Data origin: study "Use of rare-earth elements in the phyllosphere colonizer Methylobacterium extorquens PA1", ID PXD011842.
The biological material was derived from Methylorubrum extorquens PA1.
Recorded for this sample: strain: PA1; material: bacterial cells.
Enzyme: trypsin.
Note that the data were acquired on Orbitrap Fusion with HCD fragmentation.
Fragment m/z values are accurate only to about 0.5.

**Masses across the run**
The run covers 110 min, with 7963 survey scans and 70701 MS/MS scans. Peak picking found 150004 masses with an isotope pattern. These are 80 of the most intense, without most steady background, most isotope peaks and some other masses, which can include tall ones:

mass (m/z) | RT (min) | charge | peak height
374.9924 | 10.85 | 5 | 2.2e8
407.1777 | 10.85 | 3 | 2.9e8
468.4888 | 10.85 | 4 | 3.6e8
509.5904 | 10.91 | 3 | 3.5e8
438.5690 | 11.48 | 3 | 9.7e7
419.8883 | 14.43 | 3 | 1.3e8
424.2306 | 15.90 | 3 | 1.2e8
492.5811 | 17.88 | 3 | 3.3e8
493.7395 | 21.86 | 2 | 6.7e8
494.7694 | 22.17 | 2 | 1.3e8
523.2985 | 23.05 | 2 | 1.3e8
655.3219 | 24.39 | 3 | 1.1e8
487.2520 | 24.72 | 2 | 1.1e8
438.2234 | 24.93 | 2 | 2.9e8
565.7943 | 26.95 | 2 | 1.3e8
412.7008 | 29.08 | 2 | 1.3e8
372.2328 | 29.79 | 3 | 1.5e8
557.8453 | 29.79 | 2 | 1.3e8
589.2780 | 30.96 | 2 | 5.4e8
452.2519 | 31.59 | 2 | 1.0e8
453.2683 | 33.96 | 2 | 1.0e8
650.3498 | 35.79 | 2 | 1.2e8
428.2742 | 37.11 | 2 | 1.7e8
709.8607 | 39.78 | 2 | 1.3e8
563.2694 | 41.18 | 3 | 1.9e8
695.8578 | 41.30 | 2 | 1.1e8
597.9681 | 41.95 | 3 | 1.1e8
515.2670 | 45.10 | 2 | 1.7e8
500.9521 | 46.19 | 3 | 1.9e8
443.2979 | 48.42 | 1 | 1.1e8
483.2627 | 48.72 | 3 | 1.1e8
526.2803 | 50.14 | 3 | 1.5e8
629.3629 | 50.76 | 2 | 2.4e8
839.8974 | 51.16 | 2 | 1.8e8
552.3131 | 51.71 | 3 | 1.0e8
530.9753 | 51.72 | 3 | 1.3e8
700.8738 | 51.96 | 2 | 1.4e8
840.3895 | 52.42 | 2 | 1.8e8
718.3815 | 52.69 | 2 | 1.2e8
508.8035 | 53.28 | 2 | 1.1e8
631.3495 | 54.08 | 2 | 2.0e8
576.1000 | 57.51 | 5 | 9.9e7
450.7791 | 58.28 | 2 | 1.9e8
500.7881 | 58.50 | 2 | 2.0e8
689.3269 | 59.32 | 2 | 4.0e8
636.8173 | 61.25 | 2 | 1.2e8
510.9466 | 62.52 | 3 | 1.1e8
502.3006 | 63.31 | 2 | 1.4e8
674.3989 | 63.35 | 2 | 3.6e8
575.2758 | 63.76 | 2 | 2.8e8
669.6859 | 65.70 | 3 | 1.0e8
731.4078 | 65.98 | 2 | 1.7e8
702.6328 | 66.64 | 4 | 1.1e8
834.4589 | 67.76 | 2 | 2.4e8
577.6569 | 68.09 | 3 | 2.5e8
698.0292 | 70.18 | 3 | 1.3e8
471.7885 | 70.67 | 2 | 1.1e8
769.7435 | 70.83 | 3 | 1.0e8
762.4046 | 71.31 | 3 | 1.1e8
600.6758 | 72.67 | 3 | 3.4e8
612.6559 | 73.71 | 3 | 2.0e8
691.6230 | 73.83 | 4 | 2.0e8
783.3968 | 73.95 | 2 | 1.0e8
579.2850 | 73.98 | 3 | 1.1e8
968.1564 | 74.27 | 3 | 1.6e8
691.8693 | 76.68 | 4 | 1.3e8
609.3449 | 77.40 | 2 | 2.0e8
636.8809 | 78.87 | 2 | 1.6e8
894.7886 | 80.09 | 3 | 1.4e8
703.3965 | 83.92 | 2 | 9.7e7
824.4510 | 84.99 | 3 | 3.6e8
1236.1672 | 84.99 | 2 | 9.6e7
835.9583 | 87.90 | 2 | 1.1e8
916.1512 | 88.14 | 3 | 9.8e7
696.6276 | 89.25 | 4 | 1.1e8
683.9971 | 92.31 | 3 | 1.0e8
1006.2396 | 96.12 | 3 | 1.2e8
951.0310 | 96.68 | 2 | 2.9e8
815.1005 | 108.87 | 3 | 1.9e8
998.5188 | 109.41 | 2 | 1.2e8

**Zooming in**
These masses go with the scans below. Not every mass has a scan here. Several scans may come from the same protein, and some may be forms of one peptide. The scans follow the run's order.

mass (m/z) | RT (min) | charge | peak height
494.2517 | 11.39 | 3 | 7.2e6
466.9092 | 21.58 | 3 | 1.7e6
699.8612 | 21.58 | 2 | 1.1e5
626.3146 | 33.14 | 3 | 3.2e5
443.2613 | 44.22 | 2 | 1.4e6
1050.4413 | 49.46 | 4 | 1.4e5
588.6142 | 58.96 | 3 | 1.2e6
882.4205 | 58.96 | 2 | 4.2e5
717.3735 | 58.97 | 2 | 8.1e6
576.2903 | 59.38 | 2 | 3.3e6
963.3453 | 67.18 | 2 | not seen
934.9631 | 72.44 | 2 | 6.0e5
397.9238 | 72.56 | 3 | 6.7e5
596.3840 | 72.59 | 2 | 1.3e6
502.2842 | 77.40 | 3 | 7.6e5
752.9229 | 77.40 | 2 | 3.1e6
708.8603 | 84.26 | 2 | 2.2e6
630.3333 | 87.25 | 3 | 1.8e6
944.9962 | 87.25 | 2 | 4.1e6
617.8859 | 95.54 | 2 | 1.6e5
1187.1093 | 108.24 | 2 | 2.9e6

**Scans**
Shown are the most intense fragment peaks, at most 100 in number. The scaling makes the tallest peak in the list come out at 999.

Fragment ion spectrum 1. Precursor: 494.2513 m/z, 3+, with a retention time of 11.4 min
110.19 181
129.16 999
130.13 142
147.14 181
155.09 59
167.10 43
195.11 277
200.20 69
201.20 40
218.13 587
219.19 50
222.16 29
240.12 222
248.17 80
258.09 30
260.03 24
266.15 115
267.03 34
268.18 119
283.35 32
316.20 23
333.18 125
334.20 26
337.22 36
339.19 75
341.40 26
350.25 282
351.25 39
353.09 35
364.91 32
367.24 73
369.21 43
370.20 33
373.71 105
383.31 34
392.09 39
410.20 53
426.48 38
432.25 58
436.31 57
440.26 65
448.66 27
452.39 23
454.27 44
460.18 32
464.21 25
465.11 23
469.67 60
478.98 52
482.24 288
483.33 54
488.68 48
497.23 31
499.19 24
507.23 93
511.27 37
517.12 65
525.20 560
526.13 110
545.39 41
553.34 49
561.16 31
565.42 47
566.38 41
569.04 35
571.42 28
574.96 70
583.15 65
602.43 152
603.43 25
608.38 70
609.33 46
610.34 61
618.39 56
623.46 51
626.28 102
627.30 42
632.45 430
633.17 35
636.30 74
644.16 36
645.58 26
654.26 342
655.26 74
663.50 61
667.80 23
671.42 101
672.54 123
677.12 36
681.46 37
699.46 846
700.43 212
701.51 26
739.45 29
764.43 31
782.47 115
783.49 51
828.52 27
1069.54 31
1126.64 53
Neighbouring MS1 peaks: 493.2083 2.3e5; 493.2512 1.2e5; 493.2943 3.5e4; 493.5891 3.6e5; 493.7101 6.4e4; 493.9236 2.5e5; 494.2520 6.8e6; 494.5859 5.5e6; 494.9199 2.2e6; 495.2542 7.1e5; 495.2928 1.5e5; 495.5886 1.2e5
Proposed sequence: HGASGDEKPGLVDAK
ID confidence: confident, 99%
Protein: 2-hydroxyhepta-2,4-diene-1,7-dioate isomerase (BK022_11600, A0A1S1P5R6, Methylorubrum extorquens)
Ions assigned: 129.16 -> y1-18; 147.14 -> y1; 195.11 -> b2; 200.20 -> y2-18; 218.13 -> y2; 248.17 -> b3-18; 266.15 -> b3; 316.20 -> y3-17; 333.18 -> y3; 350.25 -> y7^2+; 353.09 -> b4; 410.20 -> b5; 432.25 -> y4; 507.23 -> b6-18; 525.20 -> b6; 526.13 -> b6 iso1; 545.39 -> y5; 602.43 -> y6; 603.43 -> y6 iso1; 608.38 -> y12^2+; 626.28 -> a7; 632.45 -> b13^2+; 636.30 -> b7-18; 654.26 -> b7; 655.26 -> b7 iso1; 667.80 -> b14^2+; 672.54 -> y14^2+; 699.46 -> y7; 700.43 -> y7 iso1; 782.47 -> b8; 783.49 -> b8 iso1

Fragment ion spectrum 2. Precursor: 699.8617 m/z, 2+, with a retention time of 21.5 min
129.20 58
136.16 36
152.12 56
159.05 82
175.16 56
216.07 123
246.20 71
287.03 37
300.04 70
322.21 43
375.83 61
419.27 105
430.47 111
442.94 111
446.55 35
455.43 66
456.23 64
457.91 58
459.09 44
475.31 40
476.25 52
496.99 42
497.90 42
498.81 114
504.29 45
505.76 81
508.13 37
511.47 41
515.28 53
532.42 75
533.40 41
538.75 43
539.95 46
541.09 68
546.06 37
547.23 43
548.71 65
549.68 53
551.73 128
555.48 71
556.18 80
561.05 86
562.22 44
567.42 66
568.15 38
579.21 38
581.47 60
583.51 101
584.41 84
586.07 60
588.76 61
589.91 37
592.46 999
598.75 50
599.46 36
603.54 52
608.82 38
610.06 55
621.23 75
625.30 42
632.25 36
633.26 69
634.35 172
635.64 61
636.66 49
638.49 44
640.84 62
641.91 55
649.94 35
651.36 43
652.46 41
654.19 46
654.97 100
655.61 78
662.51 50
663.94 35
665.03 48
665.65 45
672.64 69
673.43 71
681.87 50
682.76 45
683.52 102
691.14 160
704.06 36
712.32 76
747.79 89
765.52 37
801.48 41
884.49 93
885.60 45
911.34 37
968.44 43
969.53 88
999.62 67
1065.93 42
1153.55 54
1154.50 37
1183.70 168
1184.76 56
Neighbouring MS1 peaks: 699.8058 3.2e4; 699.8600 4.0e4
Proposed sequence: TNPSDHLSKPFR
ID confidence: confident, 99%
Protein: Serine/threonine protein kinase (KEC54_22785, A0AAX3WCG6, Methylorubrum extorquens)
Ions assigned: 175.16 -> y1; 216.07 -> b2; 322.21 -> y2; 419.27 -> y3; 442.94 -> y7^2+; 515.28 -> b5; 583.51 -> y10-18^2+; 592.46 -> y10^2+; 634.35 -> y5; 691.14 -> prec-18^2+; 884.49 -> y7; 885.60 -> y7 iso1; 999.62 -> y8; 1183.70 -> y10; 1184.76 -> y10 iso1

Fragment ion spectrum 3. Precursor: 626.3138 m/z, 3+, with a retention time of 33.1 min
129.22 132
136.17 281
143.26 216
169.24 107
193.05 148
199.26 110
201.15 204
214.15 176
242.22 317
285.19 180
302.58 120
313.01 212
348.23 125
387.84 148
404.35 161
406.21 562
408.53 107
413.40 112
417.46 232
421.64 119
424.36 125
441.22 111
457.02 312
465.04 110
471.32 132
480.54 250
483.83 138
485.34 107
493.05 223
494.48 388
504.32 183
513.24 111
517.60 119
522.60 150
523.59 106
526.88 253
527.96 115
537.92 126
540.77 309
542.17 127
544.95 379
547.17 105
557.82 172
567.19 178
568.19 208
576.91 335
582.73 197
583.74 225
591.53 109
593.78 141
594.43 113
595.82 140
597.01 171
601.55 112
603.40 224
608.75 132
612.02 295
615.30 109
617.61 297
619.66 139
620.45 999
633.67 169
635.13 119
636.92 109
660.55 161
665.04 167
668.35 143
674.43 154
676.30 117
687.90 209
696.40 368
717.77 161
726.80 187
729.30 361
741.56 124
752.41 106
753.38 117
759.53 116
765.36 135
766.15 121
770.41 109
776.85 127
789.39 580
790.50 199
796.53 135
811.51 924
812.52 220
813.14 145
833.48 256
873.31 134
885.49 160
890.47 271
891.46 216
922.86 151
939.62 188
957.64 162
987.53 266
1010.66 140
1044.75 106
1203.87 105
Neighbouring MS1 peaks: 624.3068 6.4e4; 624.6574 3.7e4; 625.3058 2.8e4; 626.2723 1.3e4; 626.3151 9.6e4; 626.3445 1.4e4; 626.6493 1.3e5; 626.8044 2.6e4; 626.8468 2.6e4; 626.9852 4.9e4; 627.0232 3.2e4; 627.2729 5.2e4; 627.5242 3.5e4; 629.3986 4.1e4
Proposed sequence: RSFIVADTPGHEQYTR
ID confidence: confident, 99%
Protein: Sulfate adenylyltransferase subunit 1 (cysN, A9W4X1, Methylorubrum extorquens)
Ions assigned: 136.17 -> imm Y; 494.48 -> b9^2+ or y8^2+; 504.32 -> b4; 544.95 -> y9^2+; 591.53 -> b11^2+; 603.40 -> b5; 620.45 -> prec-18^3+; 674.43 -> b6; 696.40 -> y5; 789.39 -> b7; 790.50 -> b7 iso1; 833.48 -> y6; 890.47 -> y7 or b8; 987.53 -> y8 or b9

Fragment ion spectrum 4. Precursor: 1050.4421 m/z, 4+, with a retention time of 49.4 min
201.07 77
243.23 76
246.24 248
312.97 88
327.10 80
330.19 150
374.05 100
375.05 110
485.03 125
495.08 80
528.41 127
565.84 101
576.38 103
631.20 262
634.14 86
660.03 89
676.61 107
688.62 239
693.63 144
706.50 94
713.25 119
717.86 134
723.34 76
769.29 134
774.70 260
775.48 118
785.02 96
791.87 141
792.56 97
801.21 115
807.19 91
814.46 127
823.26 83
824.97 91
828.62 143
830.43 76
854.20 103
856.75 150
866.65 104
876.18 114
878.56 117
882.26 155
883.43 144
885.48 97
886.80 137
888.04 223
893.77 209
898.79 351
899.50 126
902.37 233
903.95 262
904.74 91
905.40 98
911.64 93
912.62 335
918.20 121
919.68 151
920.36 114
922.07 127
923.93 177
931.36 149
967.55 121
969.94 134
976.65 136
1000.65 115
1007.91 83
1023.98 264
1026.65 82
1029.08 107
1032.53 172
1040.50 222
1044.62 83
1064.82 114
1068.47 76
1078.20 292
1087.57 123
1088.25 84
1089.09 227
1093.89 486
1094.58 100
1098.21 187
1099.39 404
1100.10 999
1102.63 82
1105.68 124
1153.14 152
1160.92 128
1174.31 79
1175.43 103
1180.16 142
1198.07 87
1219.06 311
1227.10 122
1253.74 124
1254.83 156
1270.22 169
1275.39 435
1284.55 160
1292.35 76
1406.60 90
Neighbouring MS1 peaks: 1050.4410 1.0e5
Proposed sequence: unidentified

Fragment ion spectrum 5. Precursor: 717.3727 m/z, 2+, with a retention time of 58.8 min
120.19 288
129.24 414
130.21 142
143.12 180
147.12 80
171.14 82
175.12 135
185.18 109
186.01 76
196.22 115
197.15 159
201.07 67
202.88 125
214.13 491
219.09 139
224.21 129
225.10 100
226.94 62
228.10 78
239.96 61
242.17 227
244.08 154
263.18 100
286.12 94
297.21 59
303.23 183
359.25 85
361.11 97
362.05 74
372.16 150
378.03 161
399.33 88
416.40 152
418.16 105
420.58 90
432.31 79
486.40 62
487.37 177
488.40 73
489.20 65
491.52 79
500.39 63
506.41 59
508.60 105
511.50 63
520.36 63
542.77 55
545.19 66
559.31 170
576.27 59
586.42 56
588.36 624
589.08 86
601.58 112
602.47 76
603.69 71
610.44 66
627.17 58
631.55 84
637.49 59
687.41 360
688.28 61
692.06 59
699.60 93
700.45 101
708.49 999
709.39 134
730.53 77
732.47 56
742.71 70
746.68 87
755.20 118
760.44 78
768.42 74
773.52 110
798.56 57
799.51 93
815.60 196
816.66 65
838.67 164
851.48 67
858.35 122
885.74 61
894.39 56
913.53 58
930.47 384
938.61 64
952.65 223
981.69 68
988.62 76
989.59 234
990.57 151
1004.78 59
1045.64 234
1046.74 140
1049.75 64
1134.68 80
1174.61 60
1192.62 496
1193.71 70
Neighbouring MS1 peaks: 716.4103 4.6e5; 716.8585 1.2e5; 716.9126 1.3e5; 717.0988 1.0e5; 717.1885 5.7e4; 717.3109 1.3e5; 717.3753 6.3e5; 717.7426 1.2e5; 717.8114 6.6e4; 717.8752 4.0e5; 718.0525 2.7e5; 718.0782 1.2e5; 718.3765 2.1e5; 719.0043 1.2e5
Proposed sequence: QIFDDQVTALQR
ID confidence: confident, 99%
Protein: Sulfate adenylyltransferase subunit 1 (cysN, A9W4X1, Methylorubrum extorquens)
Ions assigned: 120.19 -> imm F; 175.12 -> y1; 214.13 -> a2; 224.21 -> b2-18; 242.17 -> b2; 303.23 -> y2; 372.16 -> b3-17; 399.33 -> y3-17 or y7-18^2+; 416.40 -> y3; 486.40 -> b4-18; 487.37 -> y4; 488.40 -> y4 iso1; 588.36 -> y5; 687.41 -> y6; 688.28 -> y6 iso1; 708.49 -> prec-18^2+; 798.56 -> y7-17; 815.60 -> y7; 816.66 -> y7 iso1; 913.53 -> y8-17; 930.47 -> y8; 1045.64 -> y9; 1046.74 -> y9 iso1; 1174.61 -> y10-18; 1192.62 -> y10; 1193.71 -> y10 iso1

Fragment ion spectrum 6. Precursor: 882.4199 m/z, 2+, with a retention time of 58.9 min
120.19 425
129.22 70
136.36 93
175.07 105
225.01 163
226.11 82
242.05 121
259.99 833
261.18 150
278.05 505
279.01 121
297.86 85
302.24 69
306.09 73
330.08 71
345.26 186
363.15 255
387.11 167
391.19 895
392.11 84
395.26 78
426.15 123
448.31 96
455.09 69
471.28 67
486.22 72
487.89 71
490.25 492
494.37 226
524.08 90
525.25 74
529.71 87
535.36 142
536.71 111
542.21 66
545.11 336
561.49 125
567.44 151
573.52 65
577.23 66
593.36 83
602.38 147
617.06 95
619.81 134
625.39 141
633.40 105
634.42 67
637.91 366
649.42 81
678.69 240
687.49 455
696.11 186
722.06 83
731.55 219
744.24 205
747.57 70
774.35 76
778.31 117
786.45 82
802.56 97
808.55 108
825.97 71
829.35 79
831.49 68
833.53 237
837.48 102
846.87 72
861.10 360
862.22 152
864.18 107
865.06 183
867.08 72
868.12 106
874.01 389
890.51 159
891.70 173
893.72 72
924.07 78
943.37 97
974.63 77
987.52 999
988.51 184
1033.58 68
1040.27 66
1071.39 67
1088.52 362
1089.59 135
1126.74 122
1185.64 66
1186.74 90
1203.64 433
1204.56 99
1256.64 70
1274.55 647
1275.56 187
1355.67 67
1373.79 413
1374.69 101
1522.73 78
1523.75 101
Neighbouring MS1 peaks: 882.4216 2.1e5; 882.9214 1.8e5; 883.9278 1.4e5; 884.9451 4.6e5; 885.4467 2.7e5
Relative to scan 3, the neutral mass is about 113.09 Da lighter. The peaks in common include that scan's y5, y6 and y9^2+. Shifted by that mass: scan 3's b4 to 391.19 (b3 here), b5 to 490.25 (b4 here), b6 to 561.49 (b5 here).
Proposed sequence: [Carbamyl]-SFIVADTPGHEQYTR
ID confidence: fairly confident, 90%
Protein: Sulfate adenylyltransferase subunit 1 (cysN, A9W4X1, Methylorubrum extorquens)
Ions assigned: 120.19 -> imm F; 175.07 -> y1; 259.99 -> b2-18; 278.05 -> b2; 363.15 -> a3; 391.19 -> b3; 392.11 -> b3 iso1; 490.25 -> b4; 494.37 -> y8^2+; 545.11 -> y9^2+; 561.49 -> b5; 567.44 -> y4; 602.38 -> y10^2+; 637.91 -> y11^2+; 687.49 -> y12^2+; 696.11 -> y5; 833.53 -> y6; 890.51 -> y7; 987.52 -> y8; 988.51 -> y8 iso1; 1071.39 -> y9-17; 1088.52 -> y9; 1089.59 -> y9 iso1; 1185.64 -> y10-18; 1203.64 -> y10; 1204.56 -> y10 iso1; 1256.64 -> y11-18; 1274.55 -> y11; 1275.56 -> y11 iso1; 1355.67 -> y12-18; 1373.79 -> y12; 1374.69 -> y12 iso1

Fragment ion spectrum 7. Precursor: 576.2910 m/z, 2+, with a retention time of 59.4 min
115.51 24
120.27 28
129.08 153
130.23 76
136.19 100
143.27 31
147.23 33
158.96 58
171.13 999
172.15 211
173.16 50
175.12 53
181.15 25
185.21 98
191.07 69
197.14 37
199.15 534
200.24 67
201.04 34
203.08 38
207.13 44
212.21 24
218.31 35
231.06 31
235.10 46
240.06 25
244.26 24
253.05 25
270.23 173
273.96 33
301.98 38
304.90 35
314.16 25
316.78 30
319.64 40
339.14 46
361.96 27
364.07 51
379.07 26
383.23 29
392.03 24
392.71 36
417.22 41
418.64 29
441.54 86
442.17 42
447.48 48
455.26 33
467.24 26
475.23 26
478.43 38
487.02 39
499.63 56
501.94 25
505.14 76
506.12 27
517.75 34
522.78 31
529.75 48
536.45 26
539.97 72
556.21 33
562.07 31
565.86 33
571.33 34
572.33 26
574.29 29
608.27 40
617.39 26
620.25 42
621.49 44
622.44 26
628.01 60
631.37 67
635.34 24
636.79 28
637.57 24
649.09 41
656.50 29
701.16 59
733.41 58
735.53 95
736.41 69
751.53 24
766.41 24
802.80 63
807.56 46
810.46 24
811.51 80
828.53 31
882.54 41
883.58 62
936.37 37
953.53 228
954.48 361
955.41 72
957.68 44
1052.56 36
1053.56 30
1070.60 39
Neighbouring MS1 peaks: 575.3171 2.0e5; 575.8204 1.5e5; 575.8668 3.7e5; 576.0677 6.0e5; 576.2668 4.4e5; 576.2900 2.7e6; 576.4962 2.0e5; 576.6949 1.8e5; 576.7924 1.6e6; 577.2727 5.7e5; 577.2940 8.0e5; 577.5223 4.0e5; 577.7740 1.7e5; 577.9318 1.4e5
Proposed sequence: VVAFDDWTAK
ID confidence: confident, 99%
Protein: 2-hydroxyhepta-2,4-diene-1,7-dioate isomerase (BK022_11600, A0A1S1P5R6, Methylorubrum extorquens)
Ions assigned: 120.27 -> imm F; 129.08 -> y1-18; 147.23 -> y1; 171.13 -> a2; 181.15 -> b2-18; 199.15 -> b2; 218.31 -> y2; 270.23 -> b3; 417.22 -> b4; 441.54 -> y7^2+; 620.25 -> y5; 735.53 -> y6; 882.54 -> y7; 953.53 -> y8; 1052.56 -> y9; 1053.56 -> y9 iso1

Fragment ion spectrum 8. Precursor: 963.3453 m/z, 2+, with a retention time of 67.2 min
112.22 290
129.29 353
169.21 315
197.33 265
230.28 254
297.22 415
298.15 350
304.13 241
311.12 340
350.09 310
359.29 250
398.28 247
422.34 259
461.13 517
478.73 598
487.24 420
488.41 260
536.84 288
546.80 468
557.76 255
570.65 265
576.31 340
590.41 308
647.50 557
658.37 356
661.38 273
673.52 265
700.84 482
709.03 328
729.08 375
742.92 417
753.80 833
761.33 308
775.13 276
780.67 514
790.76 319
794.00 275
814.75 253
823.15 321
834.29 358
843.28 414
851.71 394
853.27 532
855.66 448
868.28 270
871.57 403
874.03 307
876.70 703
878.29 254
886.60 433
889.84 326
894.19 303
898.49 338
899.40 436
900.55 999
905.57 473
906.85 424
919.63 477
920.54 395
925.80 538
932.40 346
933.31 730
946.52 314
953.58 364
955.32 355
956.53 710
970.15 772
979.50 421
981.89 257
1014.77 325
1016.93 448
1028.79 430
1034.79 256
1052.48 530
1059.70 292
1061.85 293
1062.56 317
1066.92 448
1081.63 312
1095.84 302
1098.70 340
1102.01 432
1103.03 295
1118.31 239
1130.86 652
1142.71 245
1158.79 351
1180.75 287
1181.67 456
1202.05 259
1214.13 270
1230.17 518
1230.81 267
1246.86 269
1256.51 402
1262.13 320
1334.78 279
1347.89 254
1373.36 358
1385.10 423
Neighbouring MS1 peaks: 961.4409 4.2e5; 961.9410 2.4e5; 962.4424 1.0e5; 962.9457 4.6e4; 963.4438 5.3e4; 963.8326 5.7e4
Proposed sequence: no reliable match

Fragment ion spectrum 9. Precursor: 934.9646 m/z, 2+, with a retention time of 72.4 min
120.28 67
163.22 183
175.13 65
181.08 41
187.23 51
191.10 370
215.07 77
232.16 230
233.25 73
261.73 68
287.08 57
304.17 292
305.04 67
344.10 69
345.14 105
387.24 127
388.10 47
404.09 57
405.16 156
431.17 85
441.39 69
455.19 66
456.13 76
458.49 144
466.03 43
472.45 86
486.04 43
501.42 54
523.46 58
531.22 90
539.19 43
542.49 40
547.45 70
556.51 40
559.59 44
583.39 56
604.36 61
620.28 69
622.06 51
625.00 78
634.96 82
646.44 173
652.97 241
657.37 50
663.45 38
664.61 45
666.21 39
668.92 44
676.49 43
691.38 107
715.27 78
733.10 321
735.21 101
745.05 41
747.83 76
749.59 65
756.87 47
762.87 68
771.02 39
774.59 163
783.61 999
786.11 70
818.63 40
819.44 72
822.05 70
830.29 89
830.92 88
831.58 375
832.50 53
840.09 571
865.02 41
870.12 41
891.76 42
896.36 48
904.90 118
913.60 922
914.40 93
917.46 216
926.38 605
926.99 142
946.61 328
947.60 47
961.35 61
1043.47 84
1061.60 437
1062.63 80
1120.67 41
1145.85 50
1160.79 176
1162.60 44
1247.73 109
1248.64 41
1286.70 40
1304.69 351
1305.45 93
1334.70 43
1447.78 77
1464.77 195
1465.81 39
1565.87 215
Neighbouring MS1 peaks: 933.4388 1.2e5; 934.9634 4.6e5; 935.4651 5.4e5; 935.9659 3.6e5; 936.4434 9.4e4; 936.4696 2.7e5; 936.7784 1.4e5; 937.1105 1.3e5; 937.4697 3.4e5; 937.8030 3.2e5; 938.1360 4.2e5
Proposed sequence: [Carbamyl]-FITC[Carbamidomethyl]GSVDDGKSTLIGR
ID confidence: fairly confident, 90%
Protein: Sulfate adenylyltransferase subunit 1 (cysN, A9W4X1, Methylorubrum extorquens)
Ions assigned: 120.28 -> imm F; 163.22 -> a1; 175.13 -> y1; 191.10 -> b1; 232.16 -> y2; 304.17 -> b2; 345.14 -> y3; 387.24 -> b3-18; 388.10 -> b3-18 iso1; 405.16 -> b3; 441.39 -> y4-17; 458.49 -> y4; 531.22 -> y10^2+; 604.36 -> b5-18; 646.44 -> y6; 652.97 -> y13^2+; 691.38 -> b6-18; 733.10 -> y14^2+; 774.59 -> y7; 783.61 -> y15^2+; 831.58 -> y8; 832.50 -> y8 iso1; 840.09 -> y16^2+; 926.38 -> prec-18^2+; 946.61 -> y9; 947.60 -> y9 iso1; 1061.60 -> y10; 1062.63 -> y10 iso1; 1160.79 -> y11; 1247.73 -> y12; 1248.64 -> y12 iso1; 1286.70 -> y13-18; 1304.69 -> y13; 1447.78 -> y14-17; 1464.77 -> y14; 1465.81 -> y14 iso1; 1565.87 -> y15

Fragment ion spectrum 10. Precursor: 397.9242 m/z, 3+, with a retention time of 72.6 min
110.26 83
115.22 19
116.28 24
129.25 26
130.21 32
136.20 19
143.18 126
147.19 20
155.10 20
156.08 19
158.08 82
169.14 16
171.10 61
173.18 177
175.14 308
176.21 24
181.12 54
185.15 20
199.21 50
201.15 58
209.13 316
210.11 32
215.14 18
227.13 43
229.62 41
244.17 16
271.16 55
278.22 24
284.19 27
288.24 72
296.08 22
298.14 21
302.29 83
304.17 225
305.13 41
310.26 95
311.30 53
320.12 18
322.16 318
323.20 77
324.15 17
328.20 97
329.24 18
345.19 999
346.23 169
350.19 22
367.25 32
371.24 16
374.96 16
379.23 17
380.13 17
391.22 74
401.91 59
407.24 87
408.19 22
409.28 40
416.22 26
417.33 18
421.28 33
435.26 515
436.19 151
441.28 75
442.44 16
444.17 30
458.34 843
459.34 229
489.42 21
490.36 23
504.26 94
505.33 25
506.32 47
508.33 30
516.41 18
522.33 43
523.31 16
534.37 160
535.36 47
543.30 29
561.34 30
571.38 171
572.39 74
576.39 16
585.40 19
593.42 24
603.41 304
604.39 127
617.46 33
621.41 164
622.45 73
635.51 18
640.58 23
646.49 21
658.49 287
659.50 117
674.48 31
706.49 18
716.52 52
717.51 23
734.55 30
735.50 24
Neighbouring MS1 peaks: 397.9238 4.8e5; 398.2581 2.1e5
Proposed sequence: HALLVSLLGIR
ID confidence: confident, 99%
Protein: Sulfate adenylyltransferase subunit 1 (cysN, A9W4X1, Methylorubrum extorquens)
Ions assigned: 158.08 -> y1-17; 173.18 -> y3^2+; 175.14 -> y1; 181.12 -> a2; 209.13 -> b2; 288.24 -> y2; 302.29 -> b6-18^2+; 304.17 -> b3-18; 322.16 -> b3; 328.20 -> y3-17; 345.19 -> y3; 435.26 -> b4; 436.19 -> b4 iso1; 458.34 -> y4; 459.34 -> y4 iso1; 534.37 -> b5; 535.36 -> b5 iso1; 571.38 -> y5; 572.39 -> y5 iso1; 603.41 -> b6-18; 604.39 -> b6-18 iso1; 621.41 -> b6; 622.45 -> b6 iso1; 658.49 -> y6; 659.50 -> y6 iso1; 734.55 -> b7

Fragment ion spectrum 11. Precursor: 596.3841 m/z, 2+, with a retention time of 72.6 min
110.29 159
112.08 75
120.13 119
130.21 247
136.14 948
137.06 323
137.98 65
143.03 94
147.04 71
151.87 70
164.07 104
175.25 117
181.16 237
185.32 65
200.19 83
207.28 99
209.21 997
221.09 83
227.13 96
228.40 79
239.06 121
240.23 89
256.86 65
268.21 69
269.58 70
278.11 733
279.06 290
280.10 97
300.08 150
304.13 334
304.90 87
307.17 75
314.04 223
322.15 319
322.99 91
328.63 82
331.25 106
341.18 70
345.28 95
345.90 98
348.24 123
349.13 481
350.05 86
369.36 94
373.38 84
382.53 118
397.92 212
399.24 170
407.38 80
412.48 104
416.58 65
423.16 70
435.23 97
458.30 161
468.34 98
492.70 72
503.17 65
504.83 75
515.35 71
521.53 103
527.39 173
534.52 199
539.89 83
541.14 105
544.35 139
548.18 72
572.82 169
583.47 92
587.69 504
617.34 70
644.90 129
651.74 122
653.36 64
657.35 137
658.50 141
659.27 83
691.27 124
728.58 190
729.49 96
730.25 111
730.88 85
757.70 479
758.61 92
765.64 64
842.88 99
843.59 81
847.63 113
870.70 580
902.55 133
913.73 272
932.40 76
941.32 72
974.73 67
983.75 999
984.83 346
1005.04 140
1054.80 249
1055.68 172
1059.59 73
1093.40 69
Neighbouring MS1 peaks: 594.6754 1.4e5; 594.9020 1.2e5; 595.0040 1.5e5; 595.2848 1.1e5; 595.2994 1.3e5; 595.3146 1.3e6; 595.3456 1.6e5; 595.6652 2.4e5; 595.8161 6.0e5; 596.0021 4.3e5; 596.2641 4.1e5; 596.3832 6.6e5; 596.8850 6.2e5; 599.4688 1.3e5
The same neutral mass as scan 10, in a different charge state and at about the same time. Recurring here: scan 10's b2, b3, b4, b5, y1, y3, y4 and y6.
Proposed sequence: HALLVSLLGIR
ID confidence: confident, 99%
Protein: Sulfate adenylyltransferase subunit 1 (cysN, A9W4X1, Methylorubrum extorquens)
Ions assigned: 175.25 -> y1; 181.16 -> a2; 209.21 -> b2; 322.15 -> b3; 345.28 -> y3; 407.38 -> a4; 435.23 -> b4; 458.30 -> y4; 534.52 -> b5; 587.69 -> prec-18^2+; 658.50 -> y6; 757.70 -> y7; 758.61 -> y7 iso1; 847.63 -> b8; 870.70 -> y8; 983.75 -> y9; 984.83 -> y9 iso1; 1054.80 -> y10; 1055.68 -> y10 iso1

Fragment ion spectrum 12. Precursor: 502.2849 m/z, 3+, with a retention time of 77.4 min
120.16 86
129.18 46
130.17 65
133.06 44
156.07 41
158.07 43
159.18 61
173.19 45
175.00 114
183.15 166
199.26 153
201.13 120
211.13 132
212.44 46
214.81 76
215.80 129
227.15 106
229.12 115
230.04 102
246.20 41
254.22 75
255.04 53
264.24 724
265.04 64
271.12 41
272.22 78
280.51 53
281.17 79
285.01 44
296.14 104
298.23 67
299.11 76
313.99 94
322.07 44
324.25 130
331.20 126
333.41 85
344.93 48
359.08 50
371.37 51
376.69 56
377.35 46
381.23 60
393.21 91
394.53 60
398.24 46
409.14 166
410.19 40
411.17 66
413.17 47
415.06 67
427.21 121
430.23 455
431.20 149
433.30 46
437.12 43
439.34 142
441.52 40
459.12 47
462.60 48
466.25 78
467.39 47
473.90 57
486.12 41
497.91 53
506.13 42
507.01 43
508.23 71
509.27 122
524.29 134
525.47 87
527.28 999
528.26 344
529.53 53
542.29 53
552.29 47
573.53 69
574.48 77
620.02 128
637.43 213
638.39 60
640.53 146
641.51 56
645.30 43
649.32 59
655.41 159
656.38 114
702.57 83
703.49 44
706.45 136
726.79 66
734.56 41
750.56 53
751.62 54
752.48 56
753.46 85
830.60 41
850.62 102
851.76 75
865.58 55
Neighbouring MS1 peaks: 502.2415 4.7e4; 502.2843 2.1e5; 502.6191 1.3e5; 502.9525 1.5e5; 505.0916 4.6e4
Proposed sequence: IDPESLPLLPPGTR
ID confidence: confident, 99%
Protein: 2-hydroxyhepta-2,4-diene-1,7-dioate isomerase (BK022_11600, A0A1S1P5R6, Methylorubrum extorquens)
Ions assigned: 175.00 -> y1; 201.13 -> a2; 211.13 -> b2-18; 215.80 -> y4^2+; 229.12 -> b2; 264.24 -> y5^2+; 427.21 -> a4; 430.23 -> y4; 431.20 -> y4 iso1; 509.27 -> y5-18; 524.29 -> b5-18; 527.28 -> y5; 528.26 -> y5 iso1; 542.29 -> b5; 655.41 -> b6; 753.46 -> y7; 850.62 -> y8

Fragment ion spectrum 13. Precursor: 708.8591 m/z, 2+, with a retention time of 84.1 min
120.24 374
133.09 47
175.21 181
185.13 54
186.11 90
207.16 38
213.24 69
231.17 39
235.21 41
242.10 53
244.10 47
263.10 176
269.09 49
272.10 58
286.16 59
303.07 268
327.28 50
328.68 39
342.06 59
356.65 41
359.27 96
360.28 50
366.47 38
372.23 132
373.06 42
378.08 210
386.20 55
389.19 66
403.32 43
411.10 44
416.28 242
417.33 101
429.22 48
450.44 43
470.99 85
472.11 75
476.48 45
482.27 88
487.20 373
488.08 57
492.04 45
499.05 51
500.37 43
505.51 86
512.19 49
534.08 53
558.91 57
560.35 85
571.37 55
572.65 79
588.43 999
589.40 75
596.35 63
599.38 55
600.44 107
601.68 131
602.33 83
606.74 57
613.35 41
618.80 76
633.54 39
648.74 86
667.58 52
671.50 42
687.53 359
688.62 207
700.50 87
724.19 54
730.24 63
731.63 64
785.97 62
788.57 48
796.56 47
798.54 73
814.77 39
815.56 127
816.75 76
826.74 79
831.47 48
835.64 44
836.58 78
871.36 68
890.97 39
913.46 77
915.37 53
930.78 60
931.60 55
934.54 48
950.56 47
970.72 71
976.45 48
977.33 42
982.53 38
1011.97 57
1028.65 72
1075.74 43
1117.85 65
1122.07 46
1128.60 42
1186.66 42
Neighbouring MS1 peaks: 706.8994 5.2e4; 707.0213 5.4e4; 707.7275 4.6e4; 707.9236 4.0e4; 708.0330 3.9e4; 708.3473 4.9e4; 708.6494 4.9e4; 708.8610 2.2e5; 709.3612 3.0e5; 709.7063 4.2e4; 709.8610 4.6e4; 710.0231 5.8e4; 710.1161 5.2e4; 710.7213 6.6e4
Against scan 5, this peptide measures about 17.03 Da lighter. Shared peaks include scan 5's y1, y2, y3, y5, y6 and y7.
Proposed sequence: [Gln->pyro-Glu]-QIFDDQVTALQR
ID confidence: confident, 99%
Protein: Sulfate adenylyltransferase subunit 1 (cysN, A9W4X1, Methylorubrum extorquens)
Ions assigned: 120.24 -> imm F; 175.21 -> y1; 207.16 -> b2-18; 286.16 -> y2-17; 303.07 -> y2; 372.23 -> b3; 373.06 -> b3 iso1; 416.28 -> y3; 487.20 -> b4 or y4; 571.37 -> y5-17; 588.43 -> y5; 589.40 -> y5 iso1; 602.33 -> b5; 687.53 -> y6; 688.62 -> y6 iso1; 798.54 -> y7-17; 815.56 -> y7; 816.75 -> y7 iso1

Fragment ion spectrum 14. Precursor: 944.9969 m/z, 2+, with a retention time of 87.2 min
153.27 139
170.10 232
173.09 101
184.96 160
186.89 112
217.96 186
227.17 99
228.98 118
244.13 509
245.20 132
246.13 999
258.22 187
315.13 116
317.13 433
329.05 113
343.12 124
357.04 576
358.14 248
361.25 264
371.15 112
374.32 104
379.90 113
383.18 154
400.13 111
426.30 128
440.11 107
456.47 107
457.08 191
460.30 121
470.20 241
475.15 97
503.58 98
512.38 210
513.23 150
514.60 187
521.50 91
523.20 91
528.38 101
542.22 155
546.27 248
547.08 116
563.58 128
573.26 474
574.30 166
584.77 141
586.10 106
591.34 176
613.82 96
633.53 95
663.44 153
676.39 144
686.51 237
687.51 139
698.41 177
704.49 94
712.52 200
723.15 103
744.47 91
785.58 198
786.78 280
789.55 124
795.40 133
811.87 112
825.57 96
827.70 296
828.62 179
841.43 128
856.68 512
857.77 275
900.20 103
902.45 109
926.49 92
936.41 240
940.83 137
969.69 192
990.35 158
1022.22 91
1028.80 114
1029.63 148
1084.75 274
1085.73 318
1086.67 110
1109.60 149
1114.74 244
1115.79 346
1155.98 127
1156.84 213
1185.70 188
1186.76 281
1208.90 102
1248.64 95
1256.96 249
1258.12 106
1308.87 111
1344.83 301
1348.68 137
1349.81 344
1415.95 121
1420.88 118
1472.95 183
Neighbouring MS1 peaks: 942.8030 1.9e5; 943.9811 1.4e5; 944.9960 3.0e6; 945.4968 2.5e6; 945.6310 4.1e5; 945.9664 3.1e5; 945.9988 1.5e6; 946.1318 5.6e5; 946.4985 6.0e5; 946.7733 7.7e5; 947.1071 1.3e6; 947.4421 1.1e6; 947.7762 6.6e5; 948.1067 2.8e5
Proposed sequence: NMATGASTADLAVILVDAR
ID confidence: confident, 99%
Protein: Sulfate adenylyltransferase subunit 1 (cysN, A9W4X1, Methylorubrum extorquens)
Ions assigned: 246.13 -> y2 or b2; 317.13 -> b3; 361.25 -> y3; 400.13 -> b4-18; 460.30 -> y4; 475.15 -> b5; 528.38 -> b6-18; 546.27 -> b6; 547.08 -> b6 iso1; 573.26 -> y5; 574.30 -> y5 iso1; 686.51 -> y6; 687.51 -> y6 iso1; 785.58 -> y7; 856.68 -> y8; 857.77 -> y8 iso1; 902.45 -> b10-18; 969.69 -> y9; 1084.75 -> y10; 1185.70 -> b13-18; 1256.96 -> y12; 1258.12 -> y12 iso1

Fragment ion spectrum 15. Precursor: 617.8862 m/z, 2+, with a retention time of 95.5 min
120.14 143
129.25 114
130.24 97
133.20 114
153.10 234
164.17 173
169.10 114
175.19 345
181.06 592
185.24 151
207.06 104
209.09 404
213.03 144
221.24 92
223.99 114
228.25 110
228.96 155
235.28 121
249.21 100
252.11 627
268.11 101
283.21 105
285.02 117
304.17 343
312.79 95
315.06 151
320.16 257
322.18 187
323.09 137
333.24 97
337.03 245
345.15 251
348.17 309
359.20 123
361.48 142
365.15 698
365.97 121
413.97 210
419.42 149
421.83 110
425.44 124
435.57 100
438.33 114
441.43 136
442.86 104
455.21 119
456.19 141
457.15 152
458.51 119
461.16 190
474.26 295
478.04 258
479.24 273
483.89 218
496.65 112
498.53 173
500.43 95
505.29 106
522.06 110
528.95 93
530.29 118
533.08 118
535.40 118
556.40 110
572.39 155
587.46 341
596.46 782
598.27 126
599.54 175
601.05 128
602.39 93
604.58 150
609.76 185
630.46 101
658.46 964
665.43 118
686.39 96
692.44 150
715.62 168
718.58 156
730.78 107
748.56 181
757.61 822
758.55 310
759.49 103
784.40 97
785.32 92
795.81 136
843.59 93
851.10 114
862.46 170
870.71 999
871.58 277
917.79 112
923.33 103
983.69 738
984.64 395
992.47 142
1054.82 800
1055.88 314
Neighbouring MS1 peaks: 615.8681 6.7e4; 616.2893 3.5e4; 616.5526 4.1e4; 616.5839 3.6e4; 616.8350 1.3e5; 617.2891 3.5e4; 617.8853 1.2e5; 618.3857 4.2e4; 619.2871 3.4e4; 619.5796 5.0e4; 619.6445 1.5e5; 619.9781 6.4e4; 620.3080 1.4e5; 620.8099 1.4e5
Against scan 11, the neutral mass is about 43.00 Da heavier. Shared peaks include scan 11's y1, y3, y4, y6, y7, y8, y9 and y10. Shifted by that mass: scan 11's b2 to 252.11, b3 to 365.15.
Proposed sequence: [Carbamyl]-HALLVSLLGIR
ID confidence: fairly confident, 90%
Protein: Sulfate adenylyltransferase subunit 1 (cysN, A9W4X1, Methylorubrum extorquens)
Ions assigned: 153.10 -> a1; 175.19 -> y1; 181.06 -> b1; 252.11 -> b2; 345.15 -> y3; 365.15 -> b3; 365.97 -> b3 iso1; 458.51 -> y4; 658.46 -> y6; 757.61 -> y7; 758.55 -> y7 iso1; 870.71 -> y8; 871.58 -> y8 iso1; 983.69 -> y9; 984.64 -> y9 iso1; 1054.82 -> y10; 1055.88 -> y10 iso1

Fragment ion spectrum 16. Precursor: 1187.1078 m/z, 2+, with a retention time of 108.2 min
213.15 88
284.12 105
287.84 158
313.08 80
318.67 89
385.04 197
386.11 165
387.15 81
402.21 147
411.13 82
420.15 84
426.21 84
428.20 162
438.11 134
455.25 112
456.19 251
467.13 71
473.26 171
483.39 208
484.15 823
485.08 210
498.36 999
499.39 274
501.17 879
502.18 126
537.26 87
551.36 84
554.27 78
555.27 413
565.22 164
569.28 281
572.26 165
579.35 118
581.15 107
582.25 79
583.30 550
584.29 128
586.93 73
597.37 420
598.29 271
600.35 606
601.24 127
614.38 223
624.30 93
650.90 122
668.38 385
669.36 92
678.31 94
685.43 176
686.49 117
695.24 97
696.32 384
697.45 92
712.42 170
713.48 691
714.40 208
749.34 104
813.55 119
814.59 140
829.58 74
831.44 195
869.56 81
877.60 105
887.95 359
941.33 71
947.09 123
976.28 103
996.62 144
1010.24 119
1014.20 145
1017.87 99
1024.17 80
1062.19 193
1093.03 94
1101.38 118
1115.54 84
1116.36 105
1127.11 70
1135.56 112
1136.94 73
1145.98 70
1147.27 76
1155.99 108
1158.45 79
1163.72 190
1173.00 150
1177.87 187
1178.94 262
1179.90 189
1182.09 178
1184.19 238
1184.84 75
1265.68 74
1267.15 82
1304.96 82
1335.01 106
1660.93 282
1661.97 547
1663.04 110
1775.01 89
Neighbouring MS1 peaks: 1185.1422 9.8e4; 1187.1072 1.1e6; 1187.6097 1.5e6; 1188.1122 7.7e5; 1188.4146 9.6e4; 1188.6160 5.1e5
Proposed sequence: N[Deamidated]GDNVVLPGTAATWYTDVPLLR
ID confidence: leaning, 80%
Alternatives: NGDN[Deamidated]VVLPGTAATWYTDVPLLR (doubtful, 10%)
Protein: Sulfate adenylyltransferase subunit 1 (cysN, A9W4X1, Methylorubrum extorquens)
Ions assigned (first sequence): 385.04 -> b4-17; 402.21 -> b4; 473.26 -> a5; 483.39 -> b5-18; 484.15 -> b5-17; 485.08 -> b5-17 iso1; 498.36 -> y4; 499.39 -> y4 iso1; 501.17 -> b5; 502.18 -> b5 iso1; 572.26 -> a6; 583.30 -> b6-17; 584.29 -> b6-17 iso1; 597.37 -> y5; 600.35 -> b6; 601.24 -> b6 iso1; 685.43 -> a7; 696.32 -> b7-17; 697.45 -> b7-17 iso1; 712.42 -> y6; 713.48 -> b7; 714.40 -> b7 iso1; 813.55 -> y7; 887.95 -> y16^2+; 1101.38 -> y20^2+; 1335.01 -> y11; 1660.93 -> y15; 1661.97 -> b16; 1663.04 -> b16 iso1

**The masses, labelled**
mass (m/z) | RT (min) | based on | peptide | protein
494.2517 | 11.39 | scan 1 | HGASGDEKPGLVDAK | 2-hydroxyhepta-2,4-diene-1,7-dioate isomerase (A0A1S1P5R6)
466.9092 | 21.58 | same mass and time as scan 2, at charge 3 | TNPSDHLSKPFR | Serine/threonine protein kinase (A0AAX3WCG6)
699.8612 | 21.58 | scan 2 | TNPSDHLSKPFR | Serine/threonine protein kinase (A0AAX3WCG6)
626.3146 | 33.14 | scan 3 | RSFIVADTPGHEQYTR | cysN
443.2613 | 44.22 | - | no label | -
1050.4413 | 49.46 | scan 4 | no label | -
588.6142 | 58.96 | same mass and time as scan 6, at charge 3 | [Carbamyl]-SFIVADTPGHEQYTR | cysN
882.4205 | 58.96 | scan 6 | [Carbamyl]-SFIVADTPGHEQYTR | cysN
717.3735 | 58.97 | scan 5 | QIFDDQVTALQR | cysN
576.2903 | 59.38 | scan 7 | VVAFDDWTAK | 2-hydroxyhepta-2,4-diene-1,7-dioate isomerase (A0A1S1P5R6)
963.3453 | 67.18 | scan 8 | no label | -
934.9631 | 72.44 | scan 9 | [Carbamyl]-FITC[Carbamidomethyl]GSVDDGKSTLIGR | cysN
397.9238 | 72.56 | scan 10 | HALLVSLLGIR | cysN
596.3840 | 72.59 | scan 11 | HALLVSLLGIR | cysN
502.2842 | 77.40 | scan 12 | IDPESLPLLPPGTR | 2-hydroxyhepta-2,4-diene-1,7-dioate isomerase (A0A1S1P5R6)
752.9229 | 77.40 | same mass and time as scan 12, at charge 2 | IDPESLPLLPPGTR | 2-hydroxyhepta-2,4-diene-1,7-dioate isomerase (A0A1S1P5R6)
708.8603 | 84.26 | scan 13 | [Gln->pyro-Glu]-QIFDDQVTALQR | cysN
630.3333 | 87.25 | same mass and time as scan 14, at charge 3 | NMATGASTADLAVILVDAR | cysN
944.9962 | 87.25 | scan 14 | NMATGASTADLAVILVDAR | cysN
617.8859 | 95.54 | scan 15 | [Carbamyl]-HALLVSLLGIR | cysN
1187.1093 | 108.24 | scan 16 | N[Deamidated]GDNVVLPGTAATWYTDVPLLR (site uncertain) | cysN

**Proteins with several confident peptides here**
- Scans 1, 7 and 12: 3 peptides of 2-hydroxyhepta-2,4-diene-1,7-dioate isomerase (BK022_11600, A0A1S1P5R6, Methylorubrum extorquens). These scans cover residues 6-20, 49-62 and 277-286 of its 294 residues.
- Scans 3, 5, 6, 9, 10, 11, 13, 14, 15 and 16: 7 peptides of Sulfate adenylyltransferase subunit 1 (cysN, A9W4X1, Methylorubrum extorquens). These scans cover residues 27-43, 50-61, 104-138, 148-158 and 205-226 of its 469 residues.